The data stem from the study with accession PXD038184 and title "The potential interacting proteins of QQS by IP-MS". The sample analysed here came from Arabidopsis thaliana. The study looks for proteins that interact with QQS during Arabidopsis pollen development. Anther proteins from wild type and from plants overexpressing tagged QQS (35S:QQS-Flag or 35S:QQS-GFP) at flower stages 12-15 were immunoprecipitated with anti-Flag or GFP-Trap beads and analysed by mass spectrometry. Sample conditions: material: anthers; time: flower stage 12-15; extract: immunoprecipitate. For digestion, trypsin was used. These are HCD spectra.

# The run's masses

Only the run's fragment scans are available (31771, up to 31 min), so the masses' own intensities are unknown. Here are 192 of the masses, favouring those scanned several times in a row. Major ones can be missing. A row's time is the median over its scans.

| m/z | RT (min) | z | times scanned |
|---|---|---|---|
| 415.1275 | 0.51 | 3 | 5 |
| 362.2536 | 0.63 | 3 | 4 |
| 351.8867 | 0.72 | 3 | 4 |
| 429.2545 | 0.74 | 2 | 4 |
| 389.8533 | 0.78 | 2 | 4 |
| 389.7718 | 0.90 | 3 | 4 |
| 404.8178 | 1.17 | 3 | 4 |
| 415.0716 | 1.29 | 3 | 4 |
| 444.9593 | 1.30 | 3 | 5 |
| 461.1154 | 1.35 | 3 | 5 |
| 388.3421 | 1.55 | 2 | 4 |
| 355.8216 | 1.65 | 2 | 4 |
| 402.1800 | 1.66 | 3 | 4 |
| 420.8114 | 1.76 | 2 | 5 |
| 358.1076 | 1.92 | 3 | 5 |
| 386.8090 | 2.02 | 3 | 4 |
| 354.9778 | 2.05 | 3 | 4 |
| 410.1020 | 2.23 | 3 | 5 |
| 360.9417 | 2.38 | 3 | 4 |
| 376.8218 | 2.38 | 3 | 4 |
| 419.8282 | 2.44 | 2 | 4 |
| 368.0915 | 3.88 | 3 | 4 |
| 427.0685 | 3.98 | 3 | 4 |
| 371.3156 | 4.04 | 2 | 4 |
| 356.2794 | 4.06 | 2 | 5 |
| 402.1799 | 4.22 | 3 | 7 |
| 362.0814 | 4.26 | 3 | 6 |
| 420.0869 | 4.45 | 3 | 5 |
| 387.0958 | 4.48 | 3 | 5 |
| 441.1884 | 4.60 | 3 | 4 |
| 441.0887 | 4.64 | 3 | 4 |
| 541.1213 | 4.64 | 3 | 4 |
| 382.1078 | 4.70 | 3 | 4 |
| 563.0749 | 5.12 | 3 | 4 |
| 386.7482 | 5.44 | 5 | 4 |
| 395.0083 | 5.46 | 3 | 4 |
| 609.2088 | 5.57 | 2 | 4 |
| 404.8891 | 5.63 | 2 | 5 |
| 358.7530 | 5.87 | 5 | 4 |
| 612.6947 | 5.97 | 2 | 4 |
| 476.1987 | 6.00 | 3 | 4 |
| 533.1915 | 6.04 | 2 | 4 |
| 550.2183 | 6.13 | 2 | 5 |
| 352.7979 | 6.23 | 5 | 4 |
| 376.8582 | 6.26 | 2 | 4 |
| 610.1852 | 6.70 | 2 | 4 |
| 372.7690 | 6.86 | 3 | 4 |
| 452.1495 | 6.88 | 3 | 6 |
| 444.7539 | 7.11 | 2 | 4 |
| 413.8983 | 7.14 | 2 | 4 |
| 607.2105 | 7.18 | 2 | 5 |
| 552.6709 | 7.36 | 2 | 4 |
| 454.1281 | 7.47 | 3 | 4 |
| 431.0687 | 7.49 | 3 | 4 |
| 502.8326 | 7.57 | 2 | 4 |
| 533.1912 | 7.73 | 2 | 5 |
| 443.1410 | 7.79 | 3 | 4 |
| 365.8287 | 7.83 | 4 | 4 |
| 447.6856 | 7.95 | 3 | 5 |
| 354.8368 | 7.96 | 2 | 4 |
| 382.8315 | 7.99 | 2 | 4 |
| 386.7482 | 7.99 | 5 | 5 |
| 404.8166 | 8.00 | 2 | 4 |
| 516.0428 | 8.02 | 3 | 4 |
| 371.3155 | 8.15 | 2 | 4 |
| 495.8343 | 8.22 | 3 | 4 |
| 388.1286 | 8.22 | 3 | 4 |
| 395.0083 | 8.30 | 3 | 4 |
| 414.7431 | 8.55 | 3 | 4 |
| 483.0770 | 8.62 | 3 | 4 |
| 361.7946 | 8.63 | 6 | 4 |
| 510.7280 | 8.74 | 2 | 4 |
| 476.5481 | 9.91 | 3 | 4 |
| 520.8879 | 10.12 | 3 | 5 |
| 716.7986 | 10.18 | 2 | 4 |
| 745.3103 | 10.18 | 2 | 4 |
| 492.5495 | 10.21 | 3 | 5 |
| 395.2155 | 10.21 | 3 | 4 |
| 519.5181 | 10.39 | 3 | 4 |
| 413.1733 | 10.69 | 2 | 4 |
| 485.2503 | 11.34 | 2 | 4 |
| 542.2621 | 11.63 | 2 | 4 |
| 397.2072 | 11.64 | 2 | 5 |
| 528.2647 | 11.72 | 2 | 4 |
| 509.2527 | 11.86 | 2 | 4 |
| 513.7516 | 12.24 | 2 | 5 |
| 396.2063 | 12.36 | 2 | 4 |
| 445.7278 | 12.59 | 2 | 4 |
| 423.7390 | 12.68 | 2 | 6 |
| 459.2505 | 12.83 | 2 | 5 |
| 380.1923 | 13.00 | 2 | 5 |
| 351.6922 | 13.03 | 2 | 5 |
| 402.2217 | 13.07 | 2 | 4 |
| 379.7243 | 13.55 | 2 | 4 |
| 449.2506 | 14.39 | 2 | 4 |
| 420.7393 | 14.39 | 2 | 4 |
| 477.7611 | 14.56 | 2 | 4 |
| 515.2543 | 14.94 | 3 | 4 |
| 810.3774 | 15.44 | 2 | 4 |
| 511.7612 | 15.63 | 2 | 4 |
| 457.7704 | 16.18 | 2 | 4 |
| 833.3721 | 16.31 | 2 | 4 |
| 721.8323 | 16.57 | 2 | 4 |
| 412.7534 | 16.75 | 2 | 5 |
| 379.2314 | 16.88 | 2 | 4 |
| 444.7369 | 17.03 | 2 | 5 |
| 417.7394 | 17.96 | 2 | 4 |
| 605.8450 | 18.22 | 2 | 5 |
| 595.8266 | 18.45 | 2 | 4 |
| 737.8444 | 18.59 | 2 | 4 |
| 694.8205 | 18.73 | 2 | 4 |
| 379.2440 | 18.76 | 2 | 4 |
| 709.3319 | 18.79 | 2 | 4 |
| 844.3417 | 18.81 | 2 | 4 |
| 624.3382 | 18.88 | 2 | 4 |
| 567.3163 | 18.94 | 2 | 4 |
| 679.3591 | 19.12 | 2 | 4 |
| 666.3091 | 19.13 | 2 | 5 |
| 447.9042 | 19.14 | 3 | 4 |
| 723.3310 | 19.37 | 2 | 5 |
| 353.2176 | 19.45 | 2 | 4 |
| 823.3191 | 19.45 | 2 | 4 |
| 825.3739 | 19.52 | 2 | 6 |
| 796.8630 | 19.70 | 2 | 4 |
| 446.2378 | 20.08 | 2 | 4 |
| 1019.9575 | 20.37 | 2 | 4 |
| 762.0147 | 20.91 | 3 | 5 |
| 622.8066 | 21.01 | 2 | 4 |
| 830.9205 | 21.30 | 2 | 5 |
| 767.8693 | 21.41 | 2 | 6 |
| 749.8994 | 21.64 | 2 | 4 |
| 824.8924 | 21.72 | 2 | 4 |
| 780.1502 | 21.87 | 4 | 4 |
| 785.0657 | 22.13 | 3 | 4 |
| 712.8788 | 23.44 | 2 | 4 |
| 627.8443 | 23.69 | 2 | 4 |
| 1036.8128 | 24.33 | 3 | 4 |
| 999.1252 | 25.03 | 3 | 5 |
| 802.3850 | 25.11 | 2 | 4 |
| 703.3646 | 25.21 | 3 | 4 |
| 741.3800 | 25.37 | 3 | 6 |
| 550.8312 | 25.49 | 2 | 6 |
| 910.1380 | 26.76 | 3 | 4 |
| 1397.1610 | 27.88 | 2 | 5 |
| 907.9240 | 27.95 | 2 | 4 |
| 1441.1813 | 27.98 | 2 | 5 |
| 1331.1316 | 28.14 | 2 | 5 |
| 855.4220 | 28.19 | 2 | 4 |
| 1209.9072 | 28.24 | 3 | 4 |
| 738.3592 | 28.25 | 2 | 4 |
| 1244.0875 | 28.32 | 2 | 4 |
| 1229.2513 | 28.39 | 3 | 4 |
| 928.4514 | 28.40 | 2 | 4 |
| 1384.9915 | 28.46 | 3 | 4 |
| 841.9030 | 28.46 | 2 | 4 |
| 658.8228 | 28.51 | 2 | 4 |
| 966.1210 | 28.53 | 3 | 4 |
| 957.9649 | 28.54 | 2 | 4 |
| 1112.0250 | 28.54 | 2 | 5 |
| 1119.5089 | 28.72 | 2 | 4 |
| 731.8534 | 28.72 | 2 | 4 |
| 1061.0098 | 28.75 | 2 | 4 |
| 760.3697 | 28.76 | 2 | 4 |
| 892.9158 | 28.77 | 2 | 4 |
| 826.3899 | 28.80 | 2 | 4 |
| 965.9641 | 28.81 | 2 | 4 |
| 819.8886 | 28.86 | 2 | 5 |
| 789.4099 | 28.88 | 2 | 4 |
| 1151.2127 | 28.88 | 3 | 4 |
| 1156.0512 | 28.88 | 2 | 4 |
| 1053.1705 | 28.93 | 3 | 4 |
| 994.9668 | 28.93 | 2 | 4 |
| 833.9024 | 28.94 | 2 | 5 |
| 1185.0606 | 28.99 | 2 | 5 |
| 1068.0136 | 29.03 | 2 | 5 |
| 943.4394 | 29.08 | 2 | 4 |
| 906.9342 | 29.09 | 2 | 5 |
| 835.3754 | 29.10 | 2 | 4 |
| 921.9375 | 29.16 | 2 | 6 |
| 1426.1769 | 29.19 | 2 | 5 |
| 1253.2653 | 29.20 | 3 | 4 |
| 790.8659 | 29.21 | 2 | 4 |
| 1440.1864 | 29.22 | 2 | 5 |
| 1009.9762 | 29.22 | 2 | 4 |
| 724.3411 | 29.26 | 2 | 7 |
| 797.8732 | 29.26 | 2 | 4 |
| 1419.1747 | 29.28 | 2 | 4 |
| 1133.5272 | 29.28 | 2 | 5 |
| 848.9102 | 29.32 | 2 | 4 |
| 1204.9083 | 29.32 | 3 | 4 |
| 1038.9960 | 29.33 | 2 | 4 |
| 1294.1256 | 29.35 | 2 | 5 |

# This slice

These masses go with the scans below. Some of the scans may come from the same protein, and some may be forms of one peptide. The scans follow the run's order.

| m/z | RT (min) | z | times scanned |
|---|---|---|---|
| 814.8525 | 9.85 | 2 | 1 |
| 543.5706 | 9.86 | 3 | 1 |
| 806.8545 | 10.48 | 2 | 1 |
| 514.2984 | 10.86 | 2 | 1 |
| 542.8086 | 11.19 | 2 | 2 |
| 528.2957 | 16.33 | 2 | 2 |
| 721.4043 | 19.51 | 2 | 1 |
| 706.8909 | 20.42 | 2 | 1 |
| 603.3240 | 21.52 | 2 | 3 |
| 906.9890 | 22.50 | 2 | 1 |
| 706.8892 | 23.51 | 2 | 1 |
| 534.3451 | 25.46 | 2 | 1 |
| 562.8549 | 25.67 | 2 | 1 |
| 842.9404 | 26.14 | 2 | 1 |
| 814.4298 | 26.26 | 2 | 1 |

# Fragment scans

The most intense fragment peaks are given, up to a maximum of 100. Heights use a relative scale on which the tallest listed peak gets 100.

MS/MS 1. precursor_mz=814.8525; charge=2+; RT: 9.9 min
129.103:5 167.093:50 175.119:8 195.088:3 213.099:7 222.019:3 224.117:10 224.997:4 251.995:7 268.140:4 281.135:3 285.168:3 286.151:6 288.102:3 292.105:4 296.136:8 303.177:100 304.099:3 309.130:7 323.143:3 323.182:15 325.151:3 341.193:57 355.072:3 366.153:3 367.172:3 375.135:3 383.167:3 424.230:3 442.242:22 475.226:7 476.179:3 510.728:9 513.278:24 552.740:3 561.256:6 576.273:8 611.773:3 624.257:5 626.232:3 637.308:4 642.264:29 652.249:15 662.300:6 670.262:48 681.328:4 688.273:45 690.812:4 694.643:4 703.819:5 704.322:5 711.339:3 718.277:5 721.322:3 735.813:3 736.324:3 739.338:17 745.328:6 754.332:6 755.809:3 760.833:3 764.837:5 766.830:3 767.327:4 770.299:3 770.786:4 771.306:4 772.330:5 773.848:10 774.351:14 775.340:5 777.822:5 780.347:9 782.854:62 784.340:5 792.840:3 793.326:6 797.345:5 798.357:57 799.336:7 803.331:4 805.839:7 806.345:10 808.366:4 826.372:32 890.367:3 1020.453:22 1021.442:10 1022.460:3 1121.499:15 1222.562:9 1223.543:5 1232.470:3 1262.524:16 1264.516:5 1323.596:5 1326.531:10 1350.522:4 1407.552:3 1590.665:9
Fragment ions: y1 175.119, y2-H2O 285.168, y2-NH3 286.151, b3-H2O 288.102, y2 303.177, int TH(+57.02)S 383.167, y4 475.226, y8++ 510.728, y9-NH3++ 552.740, y9++ 561.256, y5 576.273, y10++ 611.773, y11++ 662.300, y12-CH4SO++ 703.819, y12-CH4SO++ isotope 704.322, y6-H2O 721.322, y12++ 735.813, y6 739.338, a7 775.340, y13-NH3++ 777.822, precursor-CH4SO++ 782.854, b7 803.331, precursor-H2O++ 805.839, precursor-NH3++ 806.345, y7-H2O 808.366, y7 826.372, b8 890.367, y8 1020.453, y9 1121.499, y10 1222.562, b12-CH4SO 1262.524, y11 1323.596, b12 1326.531
Candidate: GTM(+15.99)TTTH(+57.02)SYTGDQR (prob. 90%)
Source protein: Glyceraldehyde-3-phosphate dehydrogenase GAPB, chloroplastic (GAPB, P25857) (or a close relative)

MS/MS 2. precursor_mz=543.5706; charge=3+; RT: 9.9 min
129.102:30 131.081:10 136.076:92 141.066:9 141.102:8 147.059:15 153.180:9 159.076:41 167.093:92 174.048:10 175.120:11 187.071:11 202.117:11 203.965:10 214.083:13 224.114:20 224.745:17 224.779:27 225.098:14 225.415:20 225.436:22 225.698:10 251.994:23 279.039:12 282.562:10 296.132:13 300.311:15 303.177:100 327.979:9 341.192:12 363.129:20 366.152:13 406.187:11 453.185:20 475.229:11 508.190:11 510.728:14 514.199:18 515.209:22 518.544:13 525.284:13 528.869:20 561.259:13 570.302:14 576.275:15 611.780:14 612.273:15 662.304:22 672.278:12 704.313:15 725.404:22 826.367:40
The same neutral mass as scan 1, in a different charge state and at about the same time. The peaks in common include that scan's y2, y4, y5, y7, y8++, y9++, y10++ and y11++.
Fragment ions: a2 131.081, imm. Y 136.076, b2-H2O 141.066, b2 159.076, y1 175.120, y2 303.177, y4 475.229, y8++ 510.728, y9++ 561.259, y5 576.275, y10++ 611.780, y11++ 662.304, y7 826.367
Candidate: GTM(+15.99)TTTH(+57.02)SYTGDQR (prob. 90%)
Source protein: Glyceraldehyde-3-phosphate dehydrogenase GAPB, chloroplastic (GAPB, P25857) (or a close relative)

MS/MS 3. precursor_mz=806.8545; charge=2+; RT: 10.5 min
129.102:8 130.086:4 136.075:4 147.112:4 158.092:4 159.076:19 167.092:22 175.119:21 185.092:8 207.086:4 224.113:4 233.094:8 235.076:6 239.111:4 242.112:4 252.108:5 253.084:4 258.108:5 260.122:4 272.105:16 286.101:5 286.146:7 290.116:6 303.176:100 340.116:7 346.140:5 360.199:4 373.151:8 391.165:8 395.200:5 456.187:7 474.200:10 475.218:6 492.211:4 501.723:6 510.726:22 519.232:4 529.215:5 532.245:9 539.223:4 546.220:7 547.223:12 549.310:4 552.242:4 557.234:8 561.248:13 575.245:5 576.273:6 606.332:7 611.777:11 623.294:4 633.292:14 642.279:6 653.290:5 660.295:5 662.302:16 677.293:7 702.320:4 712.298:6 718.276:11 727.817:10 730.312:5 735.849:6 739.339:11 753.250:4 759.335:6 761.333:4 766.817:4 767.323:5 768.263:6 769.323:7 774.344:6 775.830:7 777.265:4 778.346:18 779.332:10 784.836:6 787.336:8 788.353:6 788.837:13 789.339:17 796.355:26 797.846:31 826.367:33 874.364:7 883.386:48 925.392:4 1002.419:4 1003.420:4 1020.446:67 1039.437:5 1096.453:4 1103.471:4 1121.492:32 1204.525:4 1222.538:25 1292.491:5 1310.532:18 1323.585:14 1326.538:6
Relative to scan 2, the neutral mass is about 16.00 Da lighter. Recurring here: that scan's b2, y1, y2, y8++, y9++, y10++ and y11++.
Fragment ions: imm. Y 136.075, y1-NH3 158.092, b2 159.076, y1 175.119, int TM 233.094, int TH 239.111, b3-H2O 272.105, y2-NH3 286.146, b3 290.116, y2 303.176, b4-H2O 373.151, b4 391.165, b5-H2O 474.200, b5 492.211, y8-H2O++ 501.723, y8++ 510.726, y4 532.245, y9-H2O++ 552.242, y9++ 561.248, b6-H2O 575.245, y10++ 611.777, y5 633.292, y11-H2O++ 653.290, y11++ 662.302, a7 702.320, y12++ 727.817, b7 730.312, y13++ 778.346, y6-NH3 779.332, y6 796.355, precursor-H2O++ 797.846, y7 883.386, y8-NH3 1003.420, y8 1020.446, y9-H2O 1103.471, y9 1121.492, y10-H2O 1204.525, y10 1222.538, b12 1310.532, y11 1323.585
Candidate: GTMTTTHSYTGD(+57.02)QR (prob. 70%) or anything else (prob. 30%)
Source protein: Glyceraldehyde-3-phosphate dehydrogenase GAPB, chloroplastic (GAPB, P25857) (or a close relative), if the peptide is right

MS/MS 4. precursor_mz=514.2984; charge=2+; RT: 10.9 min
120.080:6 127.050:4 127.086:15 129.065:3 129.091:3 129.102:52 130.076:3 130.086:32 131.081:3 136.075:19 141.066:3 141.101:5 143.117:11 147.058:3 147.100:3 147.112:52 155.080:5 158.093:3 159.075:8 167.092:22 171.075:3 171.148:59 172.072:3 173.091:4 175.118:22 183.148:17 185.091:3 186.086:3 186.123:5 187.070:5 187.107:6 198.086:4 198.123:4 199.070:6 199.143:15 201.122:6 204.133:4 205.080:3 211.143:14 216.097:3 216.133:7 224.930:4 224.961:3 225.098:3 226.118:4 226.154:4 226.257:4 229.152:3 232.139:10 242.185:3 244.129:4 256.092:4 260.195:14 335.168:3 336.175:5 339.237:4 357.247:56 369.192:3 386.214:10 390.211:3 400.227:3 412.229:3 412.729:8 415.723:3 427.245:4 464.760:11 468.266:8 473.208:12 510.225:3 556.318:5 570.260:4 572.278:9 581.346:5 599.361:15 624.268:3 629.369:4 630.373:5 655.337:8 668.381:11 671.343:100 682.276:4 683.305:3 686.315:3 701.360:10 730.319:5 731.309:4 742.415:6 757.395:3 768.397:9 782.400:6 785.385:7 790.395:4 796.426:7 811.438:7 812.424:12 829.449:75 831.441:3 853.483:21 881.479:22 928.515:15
Fragment ions: y1-H2O 129.102, y1-NH3 130.086, y1 147.112, a2 171.148, int PL-CO 183.148, int VS 187.107, b2 199.143, int PL 211.143, y2-H2O 242.185, y2 260.195, b6++ 336.175, y3-H2O 339.237, y3 357.247, y8++ 464.760, int SNRD 473.208, b5 556.318, b6 671.343, y6 742.415, b7 768.397, y7-H2O 811.438, y7-NH3 812.424, y7 829.449, a8 853.483, b8 881.479, y8 928.515
Candidate: VVSNRDPLK (prob. 99%)
Source protein: Glyceraldehyde-3-phosphate dehydrogenase GAPB, chloroplastic (GAPB, P25857)

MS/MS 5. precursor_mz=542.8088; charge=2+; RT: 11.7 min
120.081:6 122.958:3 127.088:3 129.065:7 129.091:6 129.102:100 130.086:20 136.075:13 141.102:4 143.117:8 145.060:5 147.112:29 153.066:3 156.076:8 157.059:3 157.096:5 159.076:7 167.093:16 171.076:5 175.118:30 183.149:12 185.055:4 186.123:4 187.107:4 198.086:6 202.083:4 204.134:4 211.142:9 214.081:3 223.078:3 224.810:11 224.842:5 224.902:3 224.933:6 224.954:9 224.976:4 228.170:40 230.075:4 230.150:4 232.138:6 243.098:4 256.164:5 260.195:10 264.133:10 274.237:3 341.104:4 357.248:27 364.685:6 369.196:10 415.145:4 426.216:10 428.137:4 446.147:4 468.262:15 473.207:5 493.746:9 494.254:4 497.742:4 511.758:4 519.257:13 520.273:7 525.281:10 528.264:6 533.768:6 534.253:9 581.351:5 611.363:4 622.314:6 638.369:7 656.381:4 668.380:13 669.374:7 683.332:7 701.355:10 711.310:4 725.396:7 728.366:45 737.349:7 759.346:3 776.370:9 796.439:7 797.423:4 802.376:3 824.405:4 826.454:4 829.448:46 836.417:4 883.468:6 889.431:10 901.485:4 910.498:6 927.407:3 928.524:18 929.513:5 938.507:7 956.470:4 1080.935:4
Relative to scan 4, this peptide measures about 57.02 Da heavier. Recurring here: that scan's y1, y2, y3, y7 and y8. Moved by the same mass, divided by the ion's charge: that scan's b2 to 256.164, b6 to 728.366, b6++ to 364.685, b8 to 938.507.
Fragment ions: a1 129.102, y1-NH3 130.086, y1 147.112, b1 157.096, int PL-CO 183.149, int VS 187.107, int SN 202.083, int PL 211.142, a2 228.170, b2 256.164, y2 260.195, y3 357.248, b6++ 364.685, int SNRD 473.207, y6-NH3 725.396, b6 728.366, y7 829.448, y8-H2O 910.498, y8 928.524, b8 938.507
Candidate: (+57.02)-VVSNRDPLK (prob. 90%)
Source protein: Glyceraldehyde-3-phosphate dehydrogenase GAPB, chloroplastic (GAPB, P25857)

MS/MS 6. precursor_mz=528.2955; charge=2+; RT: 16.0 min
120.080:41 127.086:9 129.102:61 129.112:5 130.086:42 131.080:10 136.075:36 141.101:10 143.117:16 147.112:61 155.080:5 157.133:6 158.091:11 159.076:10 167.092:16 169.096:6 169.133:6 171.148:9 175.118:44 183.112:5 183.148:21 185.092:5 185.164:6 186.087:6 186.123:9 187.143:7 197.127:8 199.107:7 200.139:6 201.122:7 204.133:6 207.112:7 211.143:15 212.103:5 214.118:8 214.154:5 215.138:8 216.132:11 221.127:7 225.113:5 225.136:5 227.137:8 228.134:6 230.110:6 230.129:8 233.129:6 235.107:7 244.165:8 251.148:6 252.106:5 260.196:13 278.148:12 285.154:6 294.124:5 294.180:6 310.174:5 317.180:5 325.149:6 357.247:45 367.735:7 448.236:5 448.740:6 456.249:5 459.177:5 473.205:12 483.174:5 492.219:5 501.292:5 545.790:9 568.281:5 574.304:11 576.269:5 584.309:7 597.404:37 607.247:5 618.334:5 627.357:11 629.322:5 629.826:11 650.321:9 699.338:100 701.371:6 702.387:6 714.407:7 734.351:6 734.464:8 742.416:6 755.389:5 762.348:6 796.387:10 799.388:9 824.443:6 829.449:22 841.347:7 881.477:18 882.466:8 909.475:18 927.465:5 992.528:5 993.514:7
Compared with scan 4, this peptide measures about 27.99 Da heavier. Shared peaks include that scan's y1, y2, y3, y6 and y7. Shifted by that mass: scan 4's b2 to 227.137, b5 to 584.309, b6 to 699.338, b7 to 796.387, b8 to 909.475.
Fragment ions: y1-H2O 129.102, imm. R 129.112, y1-NH3 130.086, y1 147.112, b2 227.137, y2 260.196, y3 357.247, y8-NH3++ 456.249, int SNRD 473.205, b5 584.309, b6 699.338, y6 742.416, b7 796.387, y7 829.449, a8 881.477, b8 909.475
Candidate: (+27.99)-VVSNRDPLK (prob. 90%)
Source protein: Glyceraldehyde-3-phosphate dehydrogenase GAPB, chloroplastic (GAPB, P25857)

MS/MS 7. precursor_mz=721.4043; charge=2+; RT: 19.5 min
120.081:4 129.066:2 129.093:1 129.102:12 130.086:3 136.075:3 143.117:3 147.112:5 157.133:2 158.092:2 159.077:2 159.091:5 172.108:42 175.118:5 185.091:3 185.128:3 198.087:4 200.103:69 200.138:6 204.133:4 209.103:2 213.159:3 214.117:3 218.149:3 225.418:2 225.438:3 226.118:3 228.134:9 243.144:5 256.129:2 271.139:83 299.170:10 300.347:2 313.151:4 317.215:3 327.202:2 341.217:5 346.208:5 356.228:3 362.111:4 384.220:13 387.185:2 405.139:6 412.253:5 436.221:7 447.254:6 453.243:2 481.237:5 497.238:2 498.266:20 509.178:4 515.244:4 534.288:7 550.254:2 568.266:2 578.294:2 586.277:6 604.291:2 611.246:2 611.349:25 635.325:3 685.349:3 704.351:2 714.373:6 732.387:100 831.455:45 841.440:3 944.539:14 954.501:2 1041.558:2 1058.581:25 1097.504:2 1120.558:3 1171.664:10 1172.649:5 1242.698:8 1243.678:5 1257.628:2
Fragment ions: b1 129.066, y1-H2O 129.102, y1-NH3 130.086, y1 147.112, int AL-CO 157.133, int TG 159.077, a2 172.108, int AL 185.128, b2 200.103, y2-H2O 200.138, int IV 213.159, y2 218.149, int LN 228.134, a3 243.144, b3 271.139, int ALN 299.170, int NIV 327.202, int LNI 341.217, y4 346.208, a4 356.228, b4 384.220, int PTST 387.185, int ALNI 412.253, y5 447.254, b5-NH3 481.237, b5 498.266, int PTSTGA 515.244, y6 534.288, b6 611.349, y8-H2O 714.373, y8 732.387, y9 831.455, y10 944.539, y11-NH3 1041.558, y11 1058.581, y12 1171.664, y13 1242.698
Candidate: (+57.02)-AAALNIVPTSTGAAK (prob. 90%)
Source protein: Glyceraldehyde-3-phosphate dehydrogenase GAPB, chloroplastic (GAPB, P25857) (or a close relative)

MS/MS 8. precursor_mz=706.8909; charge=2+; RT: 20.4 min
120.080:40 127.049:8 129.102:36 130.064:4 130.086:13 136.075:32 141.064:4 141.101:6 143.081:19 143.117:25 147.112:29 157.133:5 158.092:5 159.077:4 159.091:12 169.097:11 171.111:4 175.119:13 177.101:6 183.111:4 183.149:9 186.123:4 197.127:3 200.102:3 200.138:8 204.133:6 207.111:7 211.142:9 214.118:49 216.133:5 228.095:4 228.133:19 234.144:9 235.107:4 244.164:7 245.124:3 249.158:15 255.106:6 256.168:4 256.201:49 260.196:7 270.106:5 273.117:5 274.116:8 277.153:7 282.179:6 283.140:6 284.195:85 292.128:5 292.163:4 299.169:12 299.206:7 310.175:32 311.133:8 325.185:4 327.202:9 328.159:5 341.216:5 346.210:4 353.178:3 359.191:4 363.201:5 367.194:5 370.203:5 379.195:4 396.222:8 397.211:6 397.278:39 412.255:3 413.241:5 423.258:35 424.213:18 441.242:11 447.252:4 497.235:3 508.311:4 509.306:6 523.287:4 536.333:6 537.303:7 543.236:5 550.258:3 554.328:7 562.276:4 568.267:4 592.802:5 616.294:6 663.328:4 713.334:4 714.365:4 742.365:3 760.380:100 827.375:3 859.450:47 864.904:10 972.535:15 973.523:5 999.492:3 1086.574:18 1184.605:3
Relative to scan 7, this peptide measures about 29.03 Da lighter. Shared peaks include that scan's y1, y4 and y5.
Fragment ions: y1-H2O 129.102, y1-NH3 130.086, b2 143.081, y1 147.112, a3 186.123, int GAA 200.102, y2-H2O 200.138, b3 214.118, int ALN 299.169, a4 299.206, b4 327.202, int LNI 341.216, y4 346.210, int ALNI 412.255, b5-NH3 424.213, b5 441.242, y5 447.252, b6-NH3 537.303, int PTS(+27.99)TGA 543.236, b6 554.328, y6 562.276, y7 663.328, y8-H2O 742.365, y8 760.380, y9 859.450, y10 972.535, y11 1086.574
Candidate: AAALNIVPTS(+27.99)TGAAK (prob. 85%) or anything else (prob. 15%)
Source protein: Glyceraldehyde-3-phosphate dehydrogenase GAPB, chloroplastic (GAPB, P25857) (or a close relative)

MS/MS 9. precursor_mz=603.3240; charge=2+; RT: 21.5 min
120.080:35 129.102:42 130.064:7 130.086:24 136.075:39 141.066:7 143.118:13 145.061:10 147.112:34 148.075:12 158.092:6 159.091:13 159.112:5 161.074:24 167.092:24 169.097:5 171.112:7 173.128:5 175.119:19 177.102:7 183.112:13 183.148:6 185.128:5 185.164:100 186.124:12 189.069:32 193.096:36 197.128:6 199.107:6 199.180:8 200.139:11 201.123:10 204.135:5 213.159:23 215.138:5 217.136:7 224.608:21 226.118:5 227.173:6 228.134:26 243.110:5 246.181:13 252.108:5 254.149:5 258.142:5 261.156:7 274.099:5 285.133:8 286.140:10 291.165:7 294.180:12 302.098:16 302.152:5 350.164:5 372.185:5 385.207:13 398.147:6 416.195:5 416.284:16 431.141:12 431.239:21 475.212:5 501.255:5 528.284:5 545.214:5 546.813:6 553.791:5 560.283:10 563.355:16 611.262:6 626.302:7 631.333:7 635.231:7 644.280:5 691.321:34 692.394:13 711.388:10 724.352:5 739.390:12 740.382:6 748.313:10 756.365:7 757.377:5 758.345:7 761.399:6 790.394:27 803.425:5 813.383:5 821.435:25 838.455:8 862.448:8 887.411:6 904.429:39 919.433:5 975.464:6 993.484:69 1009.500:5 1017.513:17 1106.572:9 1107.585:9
Fragment ions: imm. F 120.080, y1-H2O 129.102, y1-NH3 130.086, y1 147.112, a2 185.164, b2 213.159, y2 246.181, b3 385.207, y4 416.284, int D(+57.02)EE 431.141, y9++ 553.791, y5 563.355, y6 692.394, y7-H2O 803.425, y7 821.435, y8-H2O 975.464, y8 993.484, y9 1106.572, y9 isotope 1107.585
Candidate: VLD(+57.02)EEFGIVK (prob. 90%)
Source protein: Glyceraldehyde-3-phosphate dehydrogenase GAPB, chloroplastic (GAPB, P25857)

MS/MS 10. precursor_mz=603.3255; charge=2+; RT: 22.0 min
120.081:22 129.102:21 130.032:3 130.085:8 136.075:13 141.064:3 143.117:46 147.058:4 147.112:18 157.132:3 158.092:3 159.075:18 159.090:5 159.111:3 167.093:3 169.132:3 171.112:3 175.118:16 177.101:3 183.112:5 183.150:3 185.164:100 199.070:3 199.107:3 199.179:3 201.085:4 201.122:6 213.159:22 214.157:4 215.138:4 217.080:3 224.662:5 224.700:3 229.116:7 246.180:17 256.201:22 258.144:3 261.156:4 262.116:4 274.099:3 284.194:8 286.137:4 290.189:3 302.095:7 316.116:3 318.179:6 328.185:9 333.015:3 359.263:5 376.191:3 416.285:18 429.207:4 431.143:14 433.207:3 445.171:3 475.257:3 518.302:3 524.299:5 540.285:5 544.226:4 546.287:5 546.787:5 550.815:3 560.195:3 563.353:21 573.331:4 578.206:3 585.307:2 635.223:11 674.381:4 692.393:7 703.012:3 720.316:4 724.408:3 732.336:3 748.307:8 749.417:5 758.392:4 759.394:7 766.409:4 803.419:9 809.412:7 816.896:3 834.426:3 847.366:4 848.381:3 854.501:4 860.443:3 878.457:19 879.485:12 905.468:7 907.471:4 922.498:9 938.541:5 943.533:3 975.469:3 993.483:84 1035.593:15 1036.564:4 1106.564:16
Same precursor as scan 9 and at about the same time. A modification may sit on another residue here, which would move the fragments between the two sites. The peaks in common include that scan's b2, y1, y2, y4, y5, y6, y8 and y9.
Fragment ions: imm. F 120.081, y1-H2O 129.102, y1-NH3 130.085, int GI-CO 143.117, y1 147.112, int GI 171.112, a2 185.164, int LD-CO 201.122, b2 213.159, int LD 229.116, y2 246.180, int DE(+57.02) 302.095, int FGI 318.179, b3 328.185, y3 359.263, y4 416.285, int LDE(+57.02)E 544.226, y5 563.353, int DE(+57.02)EF 578.206, y6-H2O 674.381, y6 692.393, y7-H2O 860.443, y7 878.457, y8-H2O 975.469, y8 993.483, y9 1106.564
Candidate: VLDE(+57.02)EFGIVK (prob. 65%) or VLDEE(+57.02)FGIVK (prob. 10%) or anything else (prob. 25%)
The fragments leave the site open.
Source protein: Glyceraldehyde-3-phosphate dehydrogenase GAPB, chloroplastic (GAPB, P25857), if the peptide is right

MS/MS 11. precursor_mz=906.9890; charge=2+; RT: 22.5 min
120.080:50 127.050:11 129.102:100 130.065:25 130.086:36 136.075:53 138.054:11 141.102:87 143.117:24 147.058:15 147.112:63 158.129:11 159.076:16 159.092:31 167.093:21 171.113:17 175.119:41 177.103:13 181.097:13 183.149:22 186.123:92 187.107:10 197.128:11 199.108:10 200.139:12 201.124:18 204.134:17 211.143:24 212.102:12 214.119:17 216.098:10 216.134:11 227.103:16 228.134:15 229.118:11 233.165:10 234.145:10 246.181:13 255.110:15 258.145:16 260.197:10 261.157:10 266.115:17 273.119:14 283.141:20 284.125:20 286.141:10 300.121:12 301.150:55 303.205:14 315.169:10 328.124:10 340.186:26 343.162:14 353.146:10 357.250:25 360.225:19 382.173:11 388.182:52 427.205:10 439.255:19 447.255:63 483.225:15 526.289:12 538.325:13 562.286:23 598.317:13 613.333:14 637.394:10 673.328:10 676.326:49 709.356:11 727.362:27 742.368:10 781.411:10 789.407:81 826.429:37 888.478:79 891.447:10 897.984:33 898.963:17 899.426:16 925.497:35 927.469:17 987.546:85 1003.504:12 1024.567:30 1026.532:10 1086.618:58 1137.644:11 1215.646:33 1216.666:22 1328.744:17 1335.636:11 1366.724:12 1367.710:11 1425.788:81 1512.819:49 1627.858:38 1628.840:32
Fragment ions: y1-H2O 129.102, y1-NH3 130.086, y1 147.112, a1 158.129, int PL-CO 183.149, b1 186.123, int LN-CO 200.139, int EV-CO 201.124, int PL 211.143, int GGV 214.119, int LN 228.134, int EV 229.118, y2 246.181, b2-H2O 283.141, b2-NH3 284.125, int DSP 300.121, b2 301.150, y3 303.205, int PLE 340.186, int LND 343.162, y4 360.225, b3 388.182, int PLEV 439.255, y5 447.255, int PLEVV 538.325, y6 562.286, b5 598.317, int PLEVVV 637.394, y7 676.326, b6-H2O 709.356, b6 727.362, y8 789.407, b7 826.429, y9 888.478, precursor-H2O++ 897.984, b8 925.497, y10 987.546, b9 1024.567, y11 1086.618, b10 1137.644, y12 1215.646, y13 1328.744, b12 1366.724, y14 1425.788, y15 1512.819, y16 1627.858
Candidate: (+57.02)-KDSPLEVVVLNDSGGVK (prob. 90%)
Source protein: Glyceraldehyde-3-phosphate dehydrogenase GAPB, chloroplastic (GAPB, P25857)

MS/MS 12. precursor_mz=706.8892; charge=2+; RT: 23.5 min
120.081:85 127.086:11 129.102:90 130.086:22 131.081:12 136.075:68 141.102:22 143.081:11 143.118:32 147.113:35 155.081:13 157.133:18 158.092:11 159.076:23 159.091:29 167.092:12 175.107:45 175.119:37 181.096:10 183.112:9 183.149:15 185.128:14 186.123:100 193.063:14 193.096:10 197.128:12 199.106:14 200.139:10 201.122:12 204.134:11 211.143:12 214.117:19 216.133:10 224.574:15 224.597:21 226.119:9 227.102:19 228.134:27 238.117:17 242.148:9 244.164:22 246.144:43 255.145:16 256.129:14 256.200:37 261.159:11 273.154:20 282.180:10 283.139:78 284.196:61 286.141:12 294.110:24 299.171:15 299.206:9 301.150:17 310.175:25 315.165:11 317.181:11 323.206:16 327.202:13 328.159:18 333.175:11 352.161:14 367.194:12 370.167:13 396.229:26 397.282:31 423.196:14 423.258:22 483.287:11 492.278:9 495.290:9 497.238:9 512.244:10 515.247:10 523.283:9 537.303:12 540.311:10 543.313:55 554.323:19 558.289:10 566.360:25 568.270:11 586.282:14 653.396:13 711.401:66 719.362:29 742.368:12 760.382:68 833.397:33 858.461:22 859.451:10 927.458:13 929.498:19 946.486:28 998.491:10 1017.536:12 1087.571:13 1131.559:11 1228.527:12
Fragment ions: -
Candidate: unassigned

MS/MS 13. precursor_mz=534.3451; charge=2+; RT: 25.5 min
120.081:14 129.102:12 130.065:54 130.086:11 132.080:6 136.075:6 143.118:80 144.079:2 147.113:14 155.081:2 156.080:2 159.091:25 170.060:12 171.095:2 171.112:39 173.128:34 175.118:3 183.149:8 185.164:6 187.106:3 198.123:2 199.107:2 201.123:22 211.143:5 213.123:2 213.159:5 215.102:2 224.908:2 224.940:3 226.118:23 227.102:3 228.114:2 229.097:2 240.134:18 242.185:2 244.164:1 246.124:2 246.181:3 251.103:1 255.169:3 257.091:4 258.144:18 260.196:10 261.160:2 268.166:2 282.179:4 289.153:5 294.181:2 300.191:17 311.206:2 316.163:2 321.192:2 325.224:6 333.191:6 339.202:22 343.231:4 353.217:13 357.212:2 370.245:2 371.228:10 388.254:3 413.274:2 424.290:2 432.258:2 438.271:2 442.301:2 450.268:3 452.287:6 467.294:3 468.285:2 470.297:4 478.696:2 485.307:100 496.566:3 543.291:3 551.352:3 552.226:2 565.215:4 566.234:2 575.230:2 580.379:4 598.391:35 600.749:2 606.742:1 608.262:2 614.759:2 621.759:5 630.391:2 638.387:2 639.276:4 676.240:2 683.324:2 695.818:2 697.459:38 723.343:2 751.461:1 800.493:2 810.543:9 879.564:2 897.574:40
Fragment ions: y1-H2O 129.102, y1-NH3 130.086, a2 143.118, y1 147.113, b2 171.112, int SL-CO 173.128, int LP-CO 183.149, int LV-CO 185.164, int VS 187.106, int PQ-CO 198.123, int SL 201.123, int LP 211.143, int LV 213.159, int PQ 226.118, b3-H2O 240.134, y2-H2O 242.185, b3 258.144, y2 260.196, int VSL-H2O 282.179, int VSL 300.191, int LPQ 339.202, a4 343.231, b4-H2O 353.217, y3-H2O 370.245, b4 371.228, y3 388.254, int SLVL 413.274, int VLPQ 438.271, a5 442.301, b5-H2O 452.287, y4-H2O 467.294, y4-NH3 468.285, b5 470.297, y4 485.307, y5 598.391, y6 697.459, y7 810.543, y8-H2O 879.564, y8 897.574
Candidate: AVSLVLPQLK (prob. 99%)
Source protein: Glyceraldehyde-3-phosphate dehydrogenase GAPB, chloroplastic (GAPB, P25857)

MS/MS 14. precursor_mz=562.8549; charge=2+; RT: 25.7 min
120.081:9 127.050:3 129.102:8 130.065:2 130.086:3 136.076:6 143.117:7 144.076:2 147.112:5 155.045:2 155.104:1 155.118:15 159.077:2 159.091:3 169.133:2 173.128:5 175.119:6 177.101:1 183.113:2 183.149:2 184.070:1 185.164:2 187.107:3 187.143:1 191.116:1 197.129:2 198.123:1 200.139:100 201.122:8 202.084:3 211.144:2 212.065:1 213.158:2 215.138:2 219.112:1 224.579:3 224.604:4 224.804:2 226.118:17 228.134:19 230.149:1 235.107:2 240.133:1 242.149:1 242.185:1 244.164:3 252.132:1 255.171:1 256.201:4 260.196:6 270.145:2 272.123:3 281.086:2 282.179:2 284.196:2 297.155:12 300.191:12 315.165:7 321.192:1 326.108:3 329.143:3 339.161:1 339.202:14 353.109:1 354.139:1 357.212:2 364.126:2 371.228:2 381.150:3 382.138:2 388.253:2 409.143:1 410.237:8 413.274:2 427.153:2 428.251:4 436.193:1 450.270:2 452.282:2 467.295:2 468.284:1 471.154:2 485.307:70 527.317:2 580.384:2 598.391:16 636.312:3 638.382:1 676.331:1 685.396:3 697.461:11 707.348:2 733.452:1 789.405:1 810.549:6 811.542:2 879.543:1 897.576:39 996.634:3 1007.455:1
Compared with scan 13, this peptide measures about 57.02 Da heavier. The peaks in common include scan 13's y1, y2, y3, y4, y5, y6, y7 and y8. Shifted by that mass: that scan's b2 to 228.134, b3 to 315.165, b4 to 428.251, b5 to 527.317.
Fragment ions: y1-H2O 129.102, y1-NH3 130.086, y1 147.112, int SL-CO 173.128, int SL-H2O 183.113, int LP-CO 183.149, int LV-CO 185.164, int VS 187.107, int PQ-CO 198.123, a2 200.139, int SL 201.122, int LP 211.144, int LV 213.158, int PQ 226.118, b2 228.134, int QL 242.149, y2-H2O 242.185, y2 260.196, int VSL-H2O 282.179, b3-H2O 297.155, int VSL 300.191, b3 315.165, int LPQ 339.202, y3-NH3 371.228, y3 388.253, b4-H2O 410.237, int SLVL 413.274, b4 428.251, int LPQL 452.282, y4-H2O 467.295, y4-NH3 468.284, y4 485.307, b5 527.317, y5 598.391, y6 697.461, y7 810.549, y8 897.576, y9 996.634
Candidate: (+57.02)-AVSLVLPQLK (prob. 85%) or anything else (prob. 15%)
Source protein: Glyceraldehyde-3-phosphate dehydrogenase GAPB, chloroplastic (GAPB, P25857)

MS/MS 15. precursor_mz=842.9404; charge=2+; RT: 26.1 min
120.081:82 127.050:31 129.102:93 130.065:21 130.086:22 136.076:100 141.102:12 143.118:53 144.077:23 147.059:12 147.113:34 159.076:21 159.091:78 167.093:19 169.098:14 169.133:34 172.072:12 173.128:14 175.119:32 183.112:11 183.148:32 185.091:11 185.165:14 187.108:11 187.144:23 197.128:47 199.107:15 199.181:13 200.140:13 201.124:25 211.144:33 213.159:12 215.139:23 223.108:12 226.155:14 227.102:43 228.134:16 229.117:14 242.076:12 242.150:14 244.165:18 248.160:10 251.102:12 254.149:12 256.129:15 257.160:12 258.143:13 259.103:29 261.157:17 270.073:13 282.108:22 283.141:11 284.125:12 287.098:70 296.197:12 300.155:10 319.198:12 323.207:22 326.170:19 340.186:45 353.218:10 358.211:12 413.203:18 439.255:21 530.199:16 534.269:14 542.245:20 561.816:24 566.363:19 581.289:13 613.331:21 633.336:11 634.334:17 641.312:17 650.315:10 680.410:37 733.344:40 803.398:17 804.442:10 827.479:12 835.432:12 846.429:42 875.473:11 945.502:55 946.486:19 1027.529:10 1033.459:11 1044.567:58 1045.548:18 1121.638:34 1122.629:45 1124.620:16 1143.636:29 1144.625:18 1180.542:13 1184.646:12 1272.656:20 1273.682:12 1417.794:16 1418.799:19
Fragment ions: y1-H2O 129.102, y1-NH3 130.086, y1 147.113, b3-H2O 282.108, b4 413.203, b5 542.245, b6 641.312, y7 733.344, y8 846.429, y9 945.502, y10 1044.567, y11 1143.636
Candidate: DSPLEVVVLND(+57.02)SGGVK (prob. 35%) or anything else (prob. 65%)
Source protein: Glyceraldehyde-3-phosphate dehydrogenase GAPB, chloroplastic (GAPB, P25857), if the peptide is right

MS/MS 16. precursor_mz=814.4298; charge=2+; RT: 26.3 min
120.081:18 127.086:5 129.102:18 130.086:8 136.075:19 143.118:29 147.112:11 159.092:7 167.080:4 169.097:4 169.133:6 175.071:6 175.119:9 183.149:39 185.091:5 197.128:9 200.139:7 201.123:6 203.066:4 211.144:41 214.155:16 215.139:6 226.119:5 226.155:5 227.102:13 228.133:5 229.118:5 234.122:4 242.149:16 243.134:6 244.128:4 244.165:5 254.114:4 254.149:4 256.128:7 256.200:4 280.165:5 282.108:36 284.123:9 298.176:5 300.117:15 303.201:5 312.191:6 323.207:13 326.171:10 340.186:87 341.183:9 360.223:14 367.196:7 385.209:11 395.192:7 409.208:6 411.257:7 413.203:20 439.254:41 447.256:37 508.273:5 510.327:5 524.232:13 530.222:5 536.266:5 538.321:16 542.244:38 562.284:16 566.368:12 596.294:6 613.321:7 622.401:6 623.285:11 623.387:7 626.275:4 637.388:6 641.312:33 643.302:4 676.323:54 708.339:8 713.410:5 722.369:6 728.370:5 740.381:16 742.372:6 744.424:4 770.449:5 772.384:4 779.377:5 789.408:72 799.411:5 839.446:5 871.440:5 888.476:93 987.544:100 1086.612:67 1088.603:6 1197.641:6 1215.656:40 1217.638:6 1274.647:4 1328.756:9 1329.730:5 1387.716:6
Against scan 11, this peptide measures about 185.12 Da lighter. The peaks in common include that scan's y5, y6, y7, y8, y9, y10, y11 and y12. Shifted by that mass: that scan's b3 to 203.066 (b2 here), b5 to 413.203 (b4 here), b6 to 542.244 (b5 here), b7 to 641.312 (b6 here), b8 to 740.381 (b7 here).
Fragment ions: y1-H2O 129.102, y1-NH3 130.086, y1 147.112, int SP-H2O 167.080, a2 175.071, int PL-CO 183.149, int SP 185.091, int LN-CO 200.139, int EV-CO 201.123, b2 203.066, int PL 211.144, int LE-CO 215.139, int LN 228.133, int EV 229.118, int LE 243.134, int SPL-H2O 280.165, b3-H2O 282.108, int SPL 298.176, b3 300.117, y3 303.201, int PLE 340.186, y4 360.223, a4 385.209, b4-H2O 395.192, b4 413.203, int PLEV 439.254, y5 447.256, b5-H2O 524.232, int PLEVV 538.321, b5 542.244, y6 562.284, a6 613.321, int PLEVVV 637.388, b6 641.312, y7 676.323, b7-H2O 722.369, b7 740.381, y8-NH3 772.384, y8 789.408, b8 839.446, y9 888.476, y10 987.544, y11 1086.612, y12-H2O 1197.641, y12 1215.656
Candidate: DSPLEVVVLNDSGGVK (prob. 99%)
Source protein: Glyceraldehyde-3-phosphate dehydrogenase GAPB, chloroplastic (GAPB, P25857)

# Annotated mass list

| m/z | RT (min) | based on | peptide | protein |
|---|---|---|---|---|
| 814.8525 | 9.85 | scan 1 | GTM(+15.99)TTTH(+57.02)SYTGDQR | GAPB (or a close relative) |
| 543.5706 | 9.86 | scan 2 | GTM(+15.99)TTTH(+57.02)SYTGDQR | GAPB (or a close relative) |
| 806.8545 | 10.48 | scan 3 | GTMTTTHSYTGD(+57.02)QR (uncertain) | GAPB (or a close relative), if the peptide is right |
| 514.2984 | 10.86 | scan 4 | VVSNRDPLK | GAPB |
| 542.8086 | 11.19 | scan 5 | (+57.02)-VVSNRDPLK | GAPB |
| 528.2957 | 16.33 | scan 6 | (+27.99)-VVSNRDPLK | GAPB |
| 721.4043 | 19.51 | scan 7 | (+57.02)-AAALNIVPTSTGAAK | GAPB (or a close relative) |
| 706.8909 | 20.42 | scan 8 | AAALNIVPTS(+27.99)TGAAK | GAPB (or a close relative) |
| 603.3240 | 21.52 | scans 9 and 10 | VLD(+57.02)EEFGIVK | GAPB |
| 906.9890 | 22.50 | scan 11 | (+57.02)-KDSPLEVVVLNDSGGVK | GAPB |
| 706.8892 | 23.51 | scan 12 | unknown | - |
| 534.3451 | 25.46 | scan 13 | AVSLVLPQLK | GAPB |
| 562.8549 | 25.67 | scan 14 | (+57.02)-AVSLVLPQLK | GAPB |
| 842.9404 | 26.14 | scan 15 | DSPLEVVVLND(+57.02)SGGVK (only a guess) | GAPB, if the peptide is right |
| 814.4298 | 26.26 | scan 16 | DSPLEVVVLNDSGGVK | GAPB |

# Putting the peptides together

- Scans 1, 2, 4, 5, 6, 7, 8, 9, 11, 13, 14 and 16: 7 peptides of Glyceraldehyde-3-phosphate dehydrogenase GAPB, chloroplastic (GAPB, P25857). These scans cover residues 104-120, 156-164, 246-269 and 283-307 of its 447 residues. 2 of the peptides could also come from a close relative. Scans 3, 10 and 15 may belong here too.